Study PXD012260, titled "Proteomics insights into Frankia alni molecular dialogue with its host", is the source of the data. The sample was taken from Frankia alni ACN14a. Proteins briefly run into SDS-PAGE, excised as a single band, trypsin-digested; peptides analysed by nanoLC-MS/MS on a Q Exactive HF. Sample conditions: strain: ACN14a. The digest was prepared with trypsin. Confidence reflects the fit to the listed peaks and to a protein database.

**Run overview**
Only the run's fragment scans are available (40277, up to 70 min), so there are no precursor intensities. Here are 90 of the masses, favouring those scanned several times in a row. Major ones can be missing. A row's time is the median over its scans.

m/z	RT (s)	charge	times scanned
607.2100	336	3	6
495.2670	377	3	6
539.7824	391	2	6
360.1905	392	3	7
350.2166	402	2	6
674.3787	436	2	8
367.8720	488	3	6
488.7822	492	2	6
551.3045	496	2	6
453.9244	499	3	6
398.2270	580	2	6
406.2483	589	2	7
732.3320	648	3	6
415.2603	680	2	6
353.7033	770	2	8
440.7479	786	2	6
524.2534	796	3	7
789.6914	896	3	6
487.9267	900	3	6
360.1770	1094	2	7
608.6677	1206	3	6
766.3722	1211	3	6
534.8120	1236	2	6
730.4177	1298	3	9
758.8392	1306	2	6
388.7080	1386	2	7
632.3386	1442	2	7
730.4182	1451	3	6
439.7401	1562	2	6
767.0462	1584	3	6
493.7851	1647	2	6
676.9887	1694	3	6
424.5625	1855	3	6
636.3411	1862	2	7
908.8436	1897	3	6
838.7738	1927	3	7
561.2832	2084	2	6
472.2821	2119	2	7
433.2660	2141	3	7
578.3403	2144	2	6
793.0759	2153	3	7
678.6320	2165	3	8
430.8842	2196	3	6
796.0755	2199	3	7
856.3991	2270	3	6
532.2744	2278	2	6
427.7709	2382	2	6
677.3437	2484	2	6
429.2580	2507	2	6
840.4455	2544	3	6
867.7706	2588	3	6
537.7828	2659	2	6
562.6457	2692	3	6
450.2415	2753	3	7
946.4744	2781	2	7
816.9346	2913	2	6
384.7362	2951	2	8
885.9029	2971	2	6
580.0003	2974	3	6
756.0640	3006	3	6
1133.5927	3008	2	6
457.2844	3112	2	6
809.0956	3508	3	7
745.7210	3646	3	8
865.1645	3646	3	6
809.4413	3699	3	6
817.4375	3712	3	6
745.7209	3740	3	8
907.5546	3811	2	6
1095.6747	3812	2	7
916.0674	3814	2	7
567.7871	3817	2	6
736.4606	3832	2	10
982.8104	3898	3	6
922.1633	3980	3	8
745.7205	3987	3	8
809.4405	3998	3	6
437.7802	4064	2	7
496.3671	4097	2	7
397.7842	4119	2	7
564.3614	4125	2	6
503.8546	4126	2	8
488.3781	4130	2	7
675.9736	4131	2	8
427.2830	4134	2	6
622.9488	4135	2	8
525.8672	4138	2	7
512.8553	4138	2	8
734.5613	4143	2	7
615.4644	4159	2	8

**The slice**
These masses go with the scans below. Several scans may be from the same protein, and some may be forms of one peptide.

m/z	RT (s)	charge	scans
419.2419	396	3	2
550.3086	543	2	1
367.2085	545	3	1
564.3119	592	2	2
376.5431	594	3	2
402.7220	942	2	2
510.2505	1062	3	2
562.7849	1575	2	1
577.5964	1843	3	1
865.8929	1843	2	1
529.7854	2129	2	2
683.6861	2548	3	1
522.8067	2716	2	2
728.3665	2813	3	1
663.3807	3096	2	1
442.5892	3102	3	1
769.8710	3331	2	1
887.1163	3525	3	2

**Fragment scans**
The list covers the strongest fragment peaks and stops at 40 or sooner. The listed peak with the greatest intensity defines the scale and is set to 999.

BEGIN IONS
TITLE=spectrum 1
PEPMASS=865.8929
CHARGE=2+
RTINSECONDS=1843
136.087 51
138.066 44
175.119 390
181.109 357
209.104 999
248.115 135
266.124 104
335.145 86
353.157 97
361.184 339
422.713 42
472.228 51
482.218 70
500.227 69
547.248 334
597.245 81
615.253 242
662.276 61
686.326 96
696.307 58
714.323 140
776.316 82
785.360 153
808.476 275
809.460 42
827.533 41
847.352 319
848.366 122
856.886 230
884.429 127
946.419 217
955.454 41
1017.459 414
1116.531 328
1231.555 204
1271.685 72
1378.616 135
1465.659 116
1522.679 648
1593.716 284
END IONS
Proposed sequence: HAGSFDVAVANDADADR
ID confidence: very high
Source protein: Phosphoglucomutase (pgm, Q0RPE8)
Matched peaks: 175.12 = y1 | 181.11 = a2 | 209.10 = b2 | 248.12 = b3-H2O | 266.12 = b3 | 335.15 = b4-H2O | 353.16 = b4 | 361.18 = y3 | 472.23 = a5 | 482.22 = b5-H2O | 500.23 = b5 | 547.25 = y5 | 597.25 = b6-H2O | 615.25 = b6 | 662.28 = y6 | 686.33 = a7 | 696.31 = b7-H2O | 714.32 = b7 | 776.32 = y7 | 785.36 = b8 | 847.35 = y8 | 856.89 = prec-H2O++ | 884.43 = b9 | 946.42 = y9 | 1017.46 = y10 | 1116.53 = y11 | 1231.56 = y12 | 1378.62 = y13 | 1465.66 = y14 | 1522.68 = y15 | 1593.72 = y16

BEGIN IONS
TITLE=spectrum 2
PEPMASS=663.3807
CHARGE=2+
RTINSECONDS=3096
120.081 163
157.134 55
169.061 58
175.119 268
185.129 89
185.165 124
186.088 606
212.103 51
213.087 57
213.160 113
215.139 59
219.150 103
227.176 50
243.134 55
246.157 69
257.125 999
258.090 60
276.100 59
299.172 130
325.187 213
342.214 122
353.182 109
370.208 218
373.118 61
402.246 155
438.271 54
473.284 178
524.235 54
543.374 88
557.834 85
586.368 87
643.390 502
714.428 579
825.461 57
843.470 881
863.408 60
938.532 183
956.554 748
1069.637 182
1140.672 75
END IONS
Proposed sequence: ANALLEAGLAGVAR
ID confidence: very high
Source protein: Phosphoglucomutase (pgm, Q0RPE8)
Matched peaks: 157.13 = internal-AL-CO | 169.06 = b2-NH3 | 175.12 = y1 | 185.13 = internal-AL | 186.09 = b2 | 215.14 = internal-LE-CO | 227.18 = internal-LL | 243.13 = internal-LE | 246.16 = y2 | 257.13 = b3 | 299.17 = internal-NAL | 342.21 = a4 | 353.18 = b4-NH3 | 370.21 = b4 | 402.25 = y4 | 473.28 = y5 | 586.37 = y6 | 643.39 = y7 | 714.43 = y8 | 825.46 = y9-H2O | 843.47 = y9 | 956.55 = y10 | 1069.64 = y11 | 1140.67 = y12

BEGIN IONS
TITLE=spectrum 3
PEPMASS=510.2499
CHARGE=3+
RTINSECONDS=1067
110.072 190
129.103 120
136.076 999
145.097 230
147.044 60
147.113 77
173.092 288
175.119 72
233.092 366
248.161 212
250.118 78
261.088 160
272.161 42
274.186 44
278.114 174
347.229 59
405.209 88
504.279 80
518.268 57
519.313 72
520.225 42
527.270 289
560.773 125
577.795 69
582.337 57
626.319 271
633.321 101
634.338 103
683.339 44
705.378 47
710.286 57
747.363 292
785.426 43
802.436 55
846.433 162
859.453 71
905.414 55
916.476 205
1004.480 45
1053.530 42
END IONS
Proposed sequence: YNPTHGGPADTAVTK
ID confidence: very high
Source protein: Phosphoglucomutase (pgm, Q0RPE8)
Matched peaks: 110.07 = H immonium | 129.10 = y1-H2O | 136.08 = Y immonium | 147.11 = y1 | 248.16 = y2 | 250.12 = a2 | 261.09 = b2-NH3 | 278.11 = b2 | 347.23 = y3 | 518.27 = y11-H2O++ | 519.31 = y5 | 527.27 = y11++ | 577.80 = y12++ | 626.32 = y13++ | 634.34 = y6 | 683.34 = y14++ | 705.38 = y7 | 710.29 = b7-NH3 | 802.44 = y8 | 859.45 = y9 | 916.48 = y10 | 1053.53 = y11
Apparently also in the isolation window: TAVNEVTER (2+, m/z 509.76): 173.09 = b2 | 175.12 = y1 | 272.16 = b3 | 405.21 = y3 | 504.28 = y4 | 633.32 = y5 | 747.36 = y6 | 846.43 = y7

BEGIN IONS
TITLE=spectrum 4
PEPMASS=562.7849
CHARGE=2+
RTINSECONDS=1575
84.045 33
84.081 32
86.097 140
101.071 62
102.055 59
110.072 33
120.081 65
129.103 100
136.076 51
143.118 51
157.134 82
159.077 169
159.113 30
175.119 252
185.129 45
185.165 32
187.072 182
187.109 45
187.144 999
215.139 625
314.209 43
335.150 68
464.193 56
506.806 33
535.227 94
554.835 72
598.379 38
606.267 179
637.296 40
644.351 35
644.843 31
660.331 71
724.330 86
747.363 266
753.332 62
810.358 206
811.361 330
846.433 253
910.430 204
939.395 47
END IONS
Proposed sequence: TLVSSSM(ox)IDR
ID confidence: very high
Source protein: Phosphoglucomutase (pgm, Q0RPE8)
Matched peaks: 86.10 = L/I immonium | 159.11 = internal-VS-CO | 175.12 = y1 | 187.11 = internal-VS | 187.14 = a2 | 215.14 = b2 | 314.21 = b3 | 637.30 = y5 | 660.33 = y6-CH4SO | 724.33 = y6 | 747.36 = y7-CH4SO | 811.36 = y7 | 846.43 = y8-CH4SO | 910.43 = y8
Apparently also in the isolation window: DAEGFAAEC(cam)R (2+, m/z 563.24): 187.07 = b2 | 335.15 = y2 | 464.19 = y3 | 535.23 = y4 | 606.27 = y5 | 753.33 = y6 | 810.36 = y7 | 939.40 = y8

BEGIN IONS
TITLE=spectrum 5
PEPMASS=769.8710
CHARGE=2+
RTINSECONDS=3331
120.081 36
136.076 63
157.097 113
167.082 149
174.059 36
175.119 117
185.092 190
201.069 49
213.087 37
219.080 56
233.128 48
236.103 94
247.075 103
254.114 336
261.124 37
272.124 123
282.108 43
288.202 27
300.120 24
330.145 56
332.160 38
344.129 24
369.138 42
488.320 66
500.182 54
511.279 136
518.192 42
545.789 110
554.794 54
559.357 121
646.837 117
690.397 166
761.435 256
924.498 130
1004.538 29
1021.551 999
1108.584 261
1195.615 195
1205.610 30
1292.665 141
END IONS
Proposed sequence: MDPSSPYAMASLLR
ID confidence: very high
Source protein: Phosphoglucomutase (pgm, Q0RPE8)
Matched peaks: 136.08 = Y immonium | 157.10 = internal-PS-CO | 167.08 = internal-PS-H2O | 175.12 = y1 | 185.09 = internal-PS | 213.09 = internal-DP | 219.08 = a2 | 233.13 = internal-PY-CO | 247.08 = b2 | 254.11 = internal-PSS-H2O | 261.12 = internal-PY | 272.12 = internal-PSS | 282.11 = internal-DPS-H2O | 288.20 = y2 | 300.12 = internal-DPS | 332.16 = internal-PYA | 344.13 = b3 | 488.32 = y4 | 500.18 = b5-H2O | 511.28 = y9++ | 518.19 = b5 | 545.79 = y10-H2O++ | 554.79 = y10++ | 559.36 = y5 | 646.84 = y12++ | 690.40 = y6 | 761.44 = y7 | 924.50 = y8 | 1021.55 = y9 | 1108.58 = y10 | 1195.62 = y11 | 1292.67 = y12

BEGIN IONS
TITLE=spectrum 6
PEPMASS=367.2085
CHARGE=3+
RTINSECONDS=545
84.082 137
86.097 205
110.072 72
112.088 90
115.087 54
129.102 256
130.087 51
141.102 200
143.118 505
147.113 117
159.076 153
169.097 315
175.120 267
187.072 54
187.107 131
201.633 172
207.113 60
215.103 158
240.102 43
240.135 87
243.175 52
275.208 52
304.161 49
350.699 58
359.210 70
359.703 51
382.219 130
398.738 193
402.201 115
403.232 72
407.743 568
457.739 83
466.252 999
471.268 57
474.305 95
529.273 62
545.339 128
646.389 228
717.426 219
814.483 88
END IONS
Proposed sequence: VDAPATAAQKK
ID confidence: very high
Source protein: Phosphoglucomutase (pgm, Q0RPE8)
Matched peaks: 84.08 = K-NH3 immonium | 129.10 = y1-H2O | 130.09 = y1-NH3 | 147.11 = y1 | 187.11 = a2 | 215.10 = b2 | 240.14 = internal-APA | 275.21 = y2 | 398.74 = y8-H2O++ | 407.74 = y8++ | 474.31 = y4 | 545.34 = y5 | 646.39 = y6 | 717.43 = y7 | 814.48 = y8

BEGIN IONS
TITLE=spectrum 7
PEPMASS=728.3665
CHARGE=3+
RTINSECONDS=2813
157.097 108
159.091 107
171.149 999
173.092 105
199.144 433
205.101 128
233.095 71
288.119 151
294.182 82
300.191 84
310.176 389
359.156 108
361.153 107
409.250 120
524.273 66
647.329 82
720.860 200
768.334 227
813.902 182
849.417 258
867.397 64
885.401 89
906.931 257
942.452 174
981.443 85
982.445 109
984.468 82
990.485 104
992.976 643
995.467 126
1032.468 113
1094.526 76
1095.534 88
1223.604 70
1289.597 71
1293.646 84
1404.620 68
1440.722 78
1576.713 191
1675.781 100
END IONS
Proposed sequence: VVTADAWFAARPSGTEDVYK
ID confidence: very high
Source protein: Phosphoglucomutase (pgm, Q0RPE8)
Matched peaks: 159.09 = W immonium | 171.15 = a2 | 173.09 = internal-TA | 199.14 = b2 | 288.12 = internal-TAD | 300.19 = b3 | 310.18 = y2 | 359.16 = internal-TADA | 409.25 = y3 | 524.27 = y4 | 647.33 = y12++ | 720.86 = y13++ | 813.90 = y14++ | 849.42 = y15++ | 906.93 = y16++ | 942.45 = y17++ | 984.47 = y18-NH3++ | 992.98 = y18++ | 995.47 = y9 | 1293.65 = y12 | 1440.72 = y13
Apparently also in the isolation window: TMQLNVGGNMDFK (2+, m/z 727.84): 233.10 = b2 | 294.18 = y2 | 361.15 = b3 | 768.33 = y7 | 981.44 = y9 | 1094.53 = y10

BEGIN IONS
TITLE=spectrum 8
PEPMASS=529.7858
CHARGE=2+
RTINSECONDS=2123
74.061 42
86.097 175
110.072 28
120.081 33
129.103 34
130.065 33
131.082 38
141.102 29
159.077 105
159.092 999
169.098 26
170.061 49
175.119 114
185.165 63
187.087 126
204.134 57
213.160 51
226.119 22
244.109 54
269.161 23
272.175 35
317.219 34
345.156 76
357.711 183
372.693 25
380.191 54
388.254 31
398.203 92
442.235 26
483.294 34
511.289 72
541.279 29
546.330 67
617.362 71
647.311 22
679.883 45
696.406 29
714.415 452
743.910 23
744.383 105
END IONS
Proposed sequence: TGWPAGTAIGK
ID confidence: very high
Source protein: Phosphoglucomutase (pgm, Q0RPE8)
Matched peaks: 74.06 = a1 | 86.10 = L/I immonium | 129.10 = y1-H2O | 131.08 = a2 | 141.10 = internal-PA-CO | 159.08 = b2 | 159.09 = W immonium | 169.10 = internal-PA | 204.13 = y2 | 226.12 = internal-PAG | 244.11 = internal-GW | 317.22 = y3 | 345.16 = b3 | 357.71 = y8++ | 388.25 = y4 | 398.20 = internal-PAGTA | 442.24 = y9-NH3++ | 511.29 = internal-PAGTAI | 546.33 = y6 | 617.36 = y7 | 696.41 = y8-H2O | 714.42 = y8

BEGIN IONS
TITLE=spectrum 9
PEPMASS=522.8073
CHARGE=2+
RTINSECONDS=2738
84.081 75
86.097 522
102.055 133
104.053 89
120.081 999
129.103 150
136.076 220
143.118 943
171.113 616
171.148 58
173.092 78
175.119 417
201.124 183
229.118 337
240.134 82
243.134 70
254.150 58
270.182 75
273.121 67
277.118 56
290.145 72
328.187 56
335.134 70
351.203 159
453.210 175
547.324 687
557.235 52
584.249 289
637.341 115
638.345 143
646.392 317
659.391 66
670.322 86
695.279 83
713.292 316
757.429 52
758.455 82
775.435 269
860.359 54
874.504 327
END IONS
Proposed sequence: AVVEVPVGFK
ID confidence: very high
Source protein: Phosphoglucomutase (pgm, Q0RPE8)
Matched peaks: 84.08 = K-NH3 immonium | 102.06 = E immonium | 120.08 = F immonium | 129.10 = y1-H2O | 143.12 = a2 | 171.11 = b2 | 201.12 = internal-VE-CO | 229.12 = internal-VE | 254.15 = internal-PVG | 270.18 = b3 | 328.19 = internal-VVE | 351.20 = y3 | 547.32 = y5 | 646.39 = y6 | 757.43 = y7-H2O | 775.44 = y7 | 874.50 = y8

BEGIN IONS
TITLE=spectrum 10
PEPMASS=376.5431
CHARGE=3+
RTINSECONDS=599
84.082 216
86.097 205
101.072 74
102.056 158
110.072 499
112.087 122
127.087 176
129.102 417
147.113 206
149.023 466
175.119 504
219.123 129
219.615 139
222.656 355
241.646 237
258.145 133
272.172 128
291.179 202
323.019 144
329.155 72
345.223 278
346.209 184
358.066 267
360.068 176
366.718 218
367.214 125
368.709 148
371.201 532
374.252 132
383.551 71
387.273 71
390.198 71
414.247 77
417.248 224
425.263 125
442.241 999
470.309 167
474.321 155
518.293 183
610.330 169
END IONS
Proposed sequence: RVDAPATAAQK
ID confidence: very high
Source protein: Phosphoglucomutase (pgm, Q0RPE8)
Matched peaks: 84.08 = K-NH3 immonium | 101.07 = Q immonium | 112.09 = R-NH3 immonium | 129.10 = y1-H2O | 147.11 = y1 | 258.15 = y2-NH3 | 346.21 = y3 | 371.20 = b3 | 414.25 = a4 | 417.25 = y4 | 442.24 = b4 | 518.29 = y5 | 610.33 = b6

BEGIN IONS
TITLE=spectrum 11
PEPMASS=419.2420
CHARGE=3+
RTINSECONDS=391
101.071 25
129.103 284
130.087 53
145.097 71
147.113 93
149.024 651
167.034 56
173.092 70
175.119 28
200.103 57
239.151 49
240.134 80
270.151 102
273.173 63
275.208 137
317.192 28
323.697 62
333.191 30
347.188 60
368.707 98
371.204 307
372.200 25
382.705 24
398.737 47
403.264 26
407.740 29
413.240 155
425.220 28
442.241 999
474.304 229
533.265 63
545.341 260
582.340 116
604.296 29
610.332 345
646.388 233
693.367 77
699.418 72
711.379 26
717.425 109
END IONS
Compared with scan 10, the neutral mass is about 128.10 Da heavier. Recurring here: scan 10's b3, b4, b6 and y1. Moved by the same mass: that scan's y3 to 474.30 (y4 here), y4 to 545.34 (y5 here), y5 to 646.39 (y6 here).
Proposed sequence: RVDAPATAAQKK
ID confidence: very high
Source protein: Phosphoglucomutase (pgm, Q0RPE8)
Matched peaks: 101.07 = Q immonium | 129.10 = y1-H2O | 130.09 = y1-NH3 | 145.10 = internal-AT-CO | 147.11 = y1 | 173.09 = internal-AT | 200.10 = internal-AQ | 239.15 = b2-NH3 | 240.13 = internal-APA | 270.15 = b5++ | 273.17 = y5++ | 275.21 = y2 | 323.70 = y6++ | 347.19 = b7-H2O++ | 371.20 = b3 | 382.71 = b8-H2O++ | 398.74 = y8-H2O++ | 403.26 = y3 | 407.74 = y8++ | 413.24 = prec-H2O+++ | 442.24 = b4 | 474.30 = y4 | 545.34 = y5 | 582.34 = a6 | 610.33 = b6 | 646.39 = y6 | 693.37 = b7-H2O | 699.42 = y7-H2O | 711.38 = b7 | 717.43 = y7

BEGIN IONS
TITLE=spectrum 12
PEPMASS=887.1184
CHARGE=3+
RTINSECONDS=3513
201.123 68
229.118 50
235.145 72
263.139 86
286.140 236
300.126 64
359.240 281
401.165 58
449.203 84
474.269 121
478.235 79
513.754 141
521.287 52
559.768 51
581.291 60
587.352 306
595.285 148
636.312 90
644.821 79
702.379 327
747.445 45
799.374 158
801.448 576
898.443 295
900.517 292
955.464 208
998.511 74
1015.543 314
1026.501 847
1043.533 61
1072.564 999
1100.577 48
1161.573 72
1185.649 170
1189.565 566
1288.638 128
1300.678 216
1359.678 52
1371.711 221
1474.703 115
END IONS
Proposed sequence: AAAAVHDYVGAYVADLGDVVDLDAIR
ID confidence: very high
Source protein: Phosphoglucomutase (pgm, Q0RPE8)
Matched peaks: 201.12 = internal-DL-CO | 229.12 = internal-DL | 235.15 = internal-YV-CO | 263.14 = internal-YV | 286.14 = internal-VAD | 359.24 = y3 | 401.17 = internal-DLGD | 449.20 = internal-YVAD | 474.27 = y4 | 478.24 = b10++ | 513.75 = b11++ | 521.29 = b6 | 587.35 = y5 | 595.29 = b12++ | 636.31 = b7 | 644.82 = b13++ | 702.38 = y6 | 799.37 = b8 | 801.45 = y7 | 898.44 = b9 | 900.52 = y8 | 955.46 = b10 | 998.51 = y9-NH3 | 1015.54 = y9 | 1026.50 = b11 | 1072.56 = y10 | 1161.57 = a12 | 1185.65 = y11 | 1189.57 = b12 | 1288.64 = b13 | 1300.68 = y12 | 1359.68 = b14 | 1371.71 = y13 | 1474.70 = b15

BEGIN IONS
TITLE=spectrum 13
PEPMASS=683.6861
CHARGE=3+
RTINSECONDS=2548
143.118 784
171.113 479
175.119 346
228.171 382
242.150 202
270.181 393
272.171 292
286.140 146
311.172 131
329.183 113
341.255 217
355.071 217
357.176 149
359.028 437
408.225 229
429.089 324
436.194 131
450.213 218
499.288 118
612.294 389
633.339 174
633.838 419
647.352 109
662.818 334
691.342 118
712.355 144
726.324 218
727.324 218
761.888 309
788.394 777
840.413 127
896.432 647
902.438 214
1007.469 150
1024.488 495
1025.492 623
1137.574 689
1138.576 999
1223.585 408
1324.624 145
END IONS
Proposed sequence: GLADGIVVTPSHNPPADGGFK
ID confidence: very high
Source protein: Phosphoglucomutase (pgm, Q0RPE8)
Matched peaks: 143.12 = a2 | 171.11 = b2 | 242.15 = b3 | 270.18 = internal-GIV | 286.14 = internal-DGI | 329.18 = a4 | 357.18 = b4 | 408.23 = y4 | 436.19 = internal-PSHN | 612.29 = y12++ | 662.82 = y13++ | 691.34 = y7 | 712.36 = y14++ | 761.89 = y15++ | 788.39 = y8 | 902.44 = y9 | 1223.59 = y12 | 1324.62 = y13
Apparently also in the isolation window: VKLQGLFEGSMR (2+, m/z 682.87): 175.12 = y1 | 228.17 = b2 | 341.26 = b3 | 450.21 = y4 | 726.32 = y6 | 896.43 = y8 | 1024.49 = y9 | 1137.57 = y10

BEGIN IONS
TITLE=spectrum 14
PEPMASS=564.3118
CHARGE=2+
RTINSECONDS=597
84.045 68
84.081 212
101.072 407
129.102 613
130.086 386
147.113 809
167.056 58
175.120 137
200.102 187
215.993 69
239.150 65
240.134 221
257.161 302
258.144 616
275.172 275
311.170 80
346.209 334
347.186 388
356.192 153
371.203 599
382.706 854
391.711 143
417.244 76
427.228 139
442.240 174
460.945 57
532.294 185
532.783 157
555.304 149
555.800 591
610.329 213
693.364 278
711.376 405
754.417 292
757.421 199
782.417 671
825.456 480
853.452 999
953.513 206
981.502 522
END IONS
The same neutral mass as scan 10, in a different charge state and at about the same time. Shared peaks include scan 10's b3, b4, b6, y1, y3 and y4.
Proposed sequence: RVDAPATAAQK
ID confidence: very high
Source protein: Phosphoglucomutase (pgm, Q0RPE8)
Matched peaks: 84.05 = Q-NH3 immonium | 84.08 = K-NH3 immonium | 101.07 = Q immonium | 129.10 = y1-H2O | 130.09 = y1-NH3 | 147.11 = y1 | 200.10 = internal-AQ | 239.15 = b2-NH3 | 240.13 = internal-APA | 257.16 = y2-H2O | 258.14 = y2-NH3 | 275.17 = y2 | 346.21 = y3 | 347.19 = b7-H2O++ | 356.19 = b7++ | 371.20 = b3 | 382.71 = b8-H2O++ | 391.71 = b8++ | 417.24 = y4 | 427.23 = b9++ | 442.24 = b4 | 555.30 = prec-H2O++ | 555.80 = prec-NH3++ | 610.33 = b6 | 693.36 = b7-H2O | 711.38 = b7 | 754.42 = a8 | 757.42 = y8 | 782.42 = b8 | 825.46 = a9 | 853.45 = b9 | 953.51 = y10-H2O | 981.50 = b10

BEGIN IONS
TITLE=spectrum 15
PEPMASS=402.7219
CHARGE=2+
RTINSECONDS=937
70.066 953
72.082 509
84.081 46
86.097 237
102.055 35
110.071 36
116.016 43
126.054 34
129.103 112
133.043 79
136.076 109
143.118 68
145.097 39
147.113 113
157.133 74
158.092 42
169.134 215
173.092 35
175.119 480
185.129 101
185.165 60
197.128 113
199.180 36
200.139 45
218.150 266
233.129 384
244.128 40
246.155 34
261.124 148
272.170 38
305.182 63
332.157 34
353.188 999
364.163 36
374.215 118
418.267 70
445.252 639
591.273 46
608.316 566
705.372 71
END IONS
Proposed sequence: VPYAQAR
ID confidence: very high
Source protein: Phosphoglucomutase (pgm, Q0RPE8)
Matched peaks: 70.07 = P immonium | 72.08 = V immonium | 136.08 = Y immonium | 158.09 = y1-NH3 | 169.13 = a2 | 175.12 = y1 | 197.13 = b2 | 233.13 = internal-PY-CO | 246.16 = y2 | 261.12 = internal-PY | 353.19 = y6++ | 374.22 = y3 | 445.25 = y4 | 608.32 = y5 | 705.37 = y6

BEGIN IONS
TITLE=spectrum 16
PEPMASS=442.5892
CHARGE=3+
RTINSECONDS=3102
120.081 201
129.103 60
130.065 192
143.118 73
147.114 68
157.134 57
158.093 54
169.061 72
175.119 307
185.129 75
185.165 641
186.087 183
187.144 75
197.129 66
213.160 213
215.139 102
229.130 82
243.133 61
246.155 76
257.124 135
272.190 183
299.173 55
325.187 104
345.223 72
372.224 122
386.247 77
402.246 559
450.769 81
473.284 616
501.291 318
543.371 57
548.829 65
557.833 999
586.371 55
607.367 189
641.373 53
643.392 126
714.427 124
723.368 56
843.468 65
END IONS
Same neutral mass as scan 2, at another charge and at about the same time. Shared peaks include that scan's y1, y2, y4, y5, y6, y7, y8 and y9.
Proposed sequence: ANALLEAGLAGVAR
ID confidence: very high
Source protein: Phosphoglucomutase (pgm, Q0RPE8)
Matched peaks: 158.09 = a2 | 169.06 = b2-NH3 | 175.12 = y1 | 186.09 = b2 | 229.13 = a3 | 246.16 = y2 | 257.12 = b3 | 299.17 = internal-NAL | 345.22 = y3 | 402.25 = y4 | 473.28 = y5 | 586.37 = y6 | 643.39 = y7 | 714.43 = y8 | 723.37 = b8-NH3 | 843.47 = y9

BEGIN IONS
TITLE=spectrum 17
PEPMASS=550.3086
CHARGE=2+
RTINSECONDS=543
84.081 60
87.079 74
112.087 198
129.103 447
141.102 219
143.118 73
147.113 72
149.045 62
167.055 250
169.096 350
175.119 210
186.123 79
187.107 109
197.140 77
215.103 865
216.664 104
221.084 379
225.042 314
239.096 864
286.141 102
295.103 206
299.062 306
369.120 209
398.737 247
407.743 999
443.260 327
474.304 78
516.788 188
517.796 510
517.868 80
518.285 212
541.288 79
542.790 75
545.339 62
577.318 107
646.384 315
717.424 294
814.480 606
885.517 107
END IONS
The same neutral mass as scan 6, in a different charge state and at about the same time. The peaks in common include that scan's b2, y1, y4, y5, y6, y7, y8 and y8++.
Proposed sequence: VDAPATAAQKK
ID confidence: very high
Source protein: Phosphoglucomutase (pgm, Q0RPE8)
Matched peaks: 84.08 = K-NH3 immonium | 129.10 = y1-H2O | 141.10 = internal-AP-CO | 147.11 = y1 | 169.10 = internal-AP | 187.11 = a2 | 215.10 = b2 | 286.14 = b3 | 398.74 = y8-H2O++ | 407.74 = y8++ | 443.26 = y9++ | 474.30 = y4 | 545.34 = y5 | 646.38 = y6 | 717.42 = y7 | 814.48 = y8 | 885.52 = y9

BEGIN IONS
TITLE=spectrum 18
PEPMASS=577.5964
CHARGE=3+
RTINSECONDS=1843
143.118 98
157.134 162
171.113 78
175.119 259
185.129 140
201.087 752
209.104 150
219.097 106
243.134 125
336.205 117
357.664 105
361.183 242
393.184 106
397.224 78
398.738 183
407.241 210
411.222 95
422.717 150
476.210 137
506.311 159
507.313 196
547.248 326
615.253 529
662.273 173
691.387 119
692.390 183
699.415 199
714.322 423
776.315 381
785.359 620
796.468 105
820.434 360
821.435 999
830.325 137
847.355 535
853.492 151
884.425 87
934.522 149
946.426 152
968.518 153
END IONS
The same neutral mass as scan 1, in a different charge state and at about the same time. Recurring here: that scan's b9, y1, y3, y5, y6, y7, y8 and y9.
Proposed sequence: HAGSFDVAVANDADADR
ID confidence: very high
Source protein: Phosphoglucomutase (pgm, Q0RPE8)
Matched peaks: 143.12 = internal-VA-CO | 171.11 = internal-VA | 175.12 = y1 | 209.10 = b2 | 357.66 = b7++ | 361.18 = y3 | 393.18 = b8++ | 476.21 = y4 | 547.25 = y5 | 615.25 = b6 | 662.27 = y6 | 714.32 = b7 | 776.32 = y7 | 785.36 = b8 | 830.33 = y8-NH3 | 847.36 = y8 | 884.43 = b9 | 946.43 = y9

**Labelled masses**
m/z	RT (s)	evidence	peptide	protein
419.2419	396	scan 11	RVDAPATAAQKK	pgm
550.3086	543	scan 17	VDAPATAAQKK	pgm
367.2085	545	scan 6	VDAPATAAQKK	pgm
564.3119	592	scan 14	RVDAPATAAQK	pgm
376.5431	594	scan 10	RVDAPATAAQK	pgm
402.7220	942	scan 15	VPYAQAR	pgm
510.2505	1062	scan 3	YNPTHGGPADTAVTK	pgm
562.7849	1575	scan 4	TLVSSSM(ox)IDR	pgm
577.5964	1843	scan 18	HAGSFDVAVANDADADR	pgm
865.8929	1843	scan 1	HAGSFDVAVANDADADR	pgm
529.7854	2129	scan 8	TGWPAGTAIGK	pgm
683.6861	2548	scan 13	GLADGIVVTPSHNPPADGGFK	pgm
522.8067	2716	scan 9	AVVEVPVGFK	pgm
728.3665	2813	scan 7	VVTADAWFAARPSGTEDVYK	pgm
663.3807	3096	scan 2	ANALLEAGLAGVAR	pgm
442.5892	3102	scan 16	ANALLEAGLAGVAR	pgm
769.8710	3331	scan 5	MDPSSPYAMASLLR	pgm
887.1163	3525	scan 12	AAAAVHDYVGAYVADLGDVVDLDAIR	pgm

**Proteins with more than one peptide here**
- Scans 1, 2, 3, 4, 5, 6, 7, 8, 9, 10, 11, 12, 13, 14, 15, 16, 17 and 18: 14 peptides of Phosphoglucomutase (pgm, Q0RPE8). These scans cover residues 146-181, 187-233, 287-317, 346-366, 374-383, 456-467 and 506-525 of its 555 residues.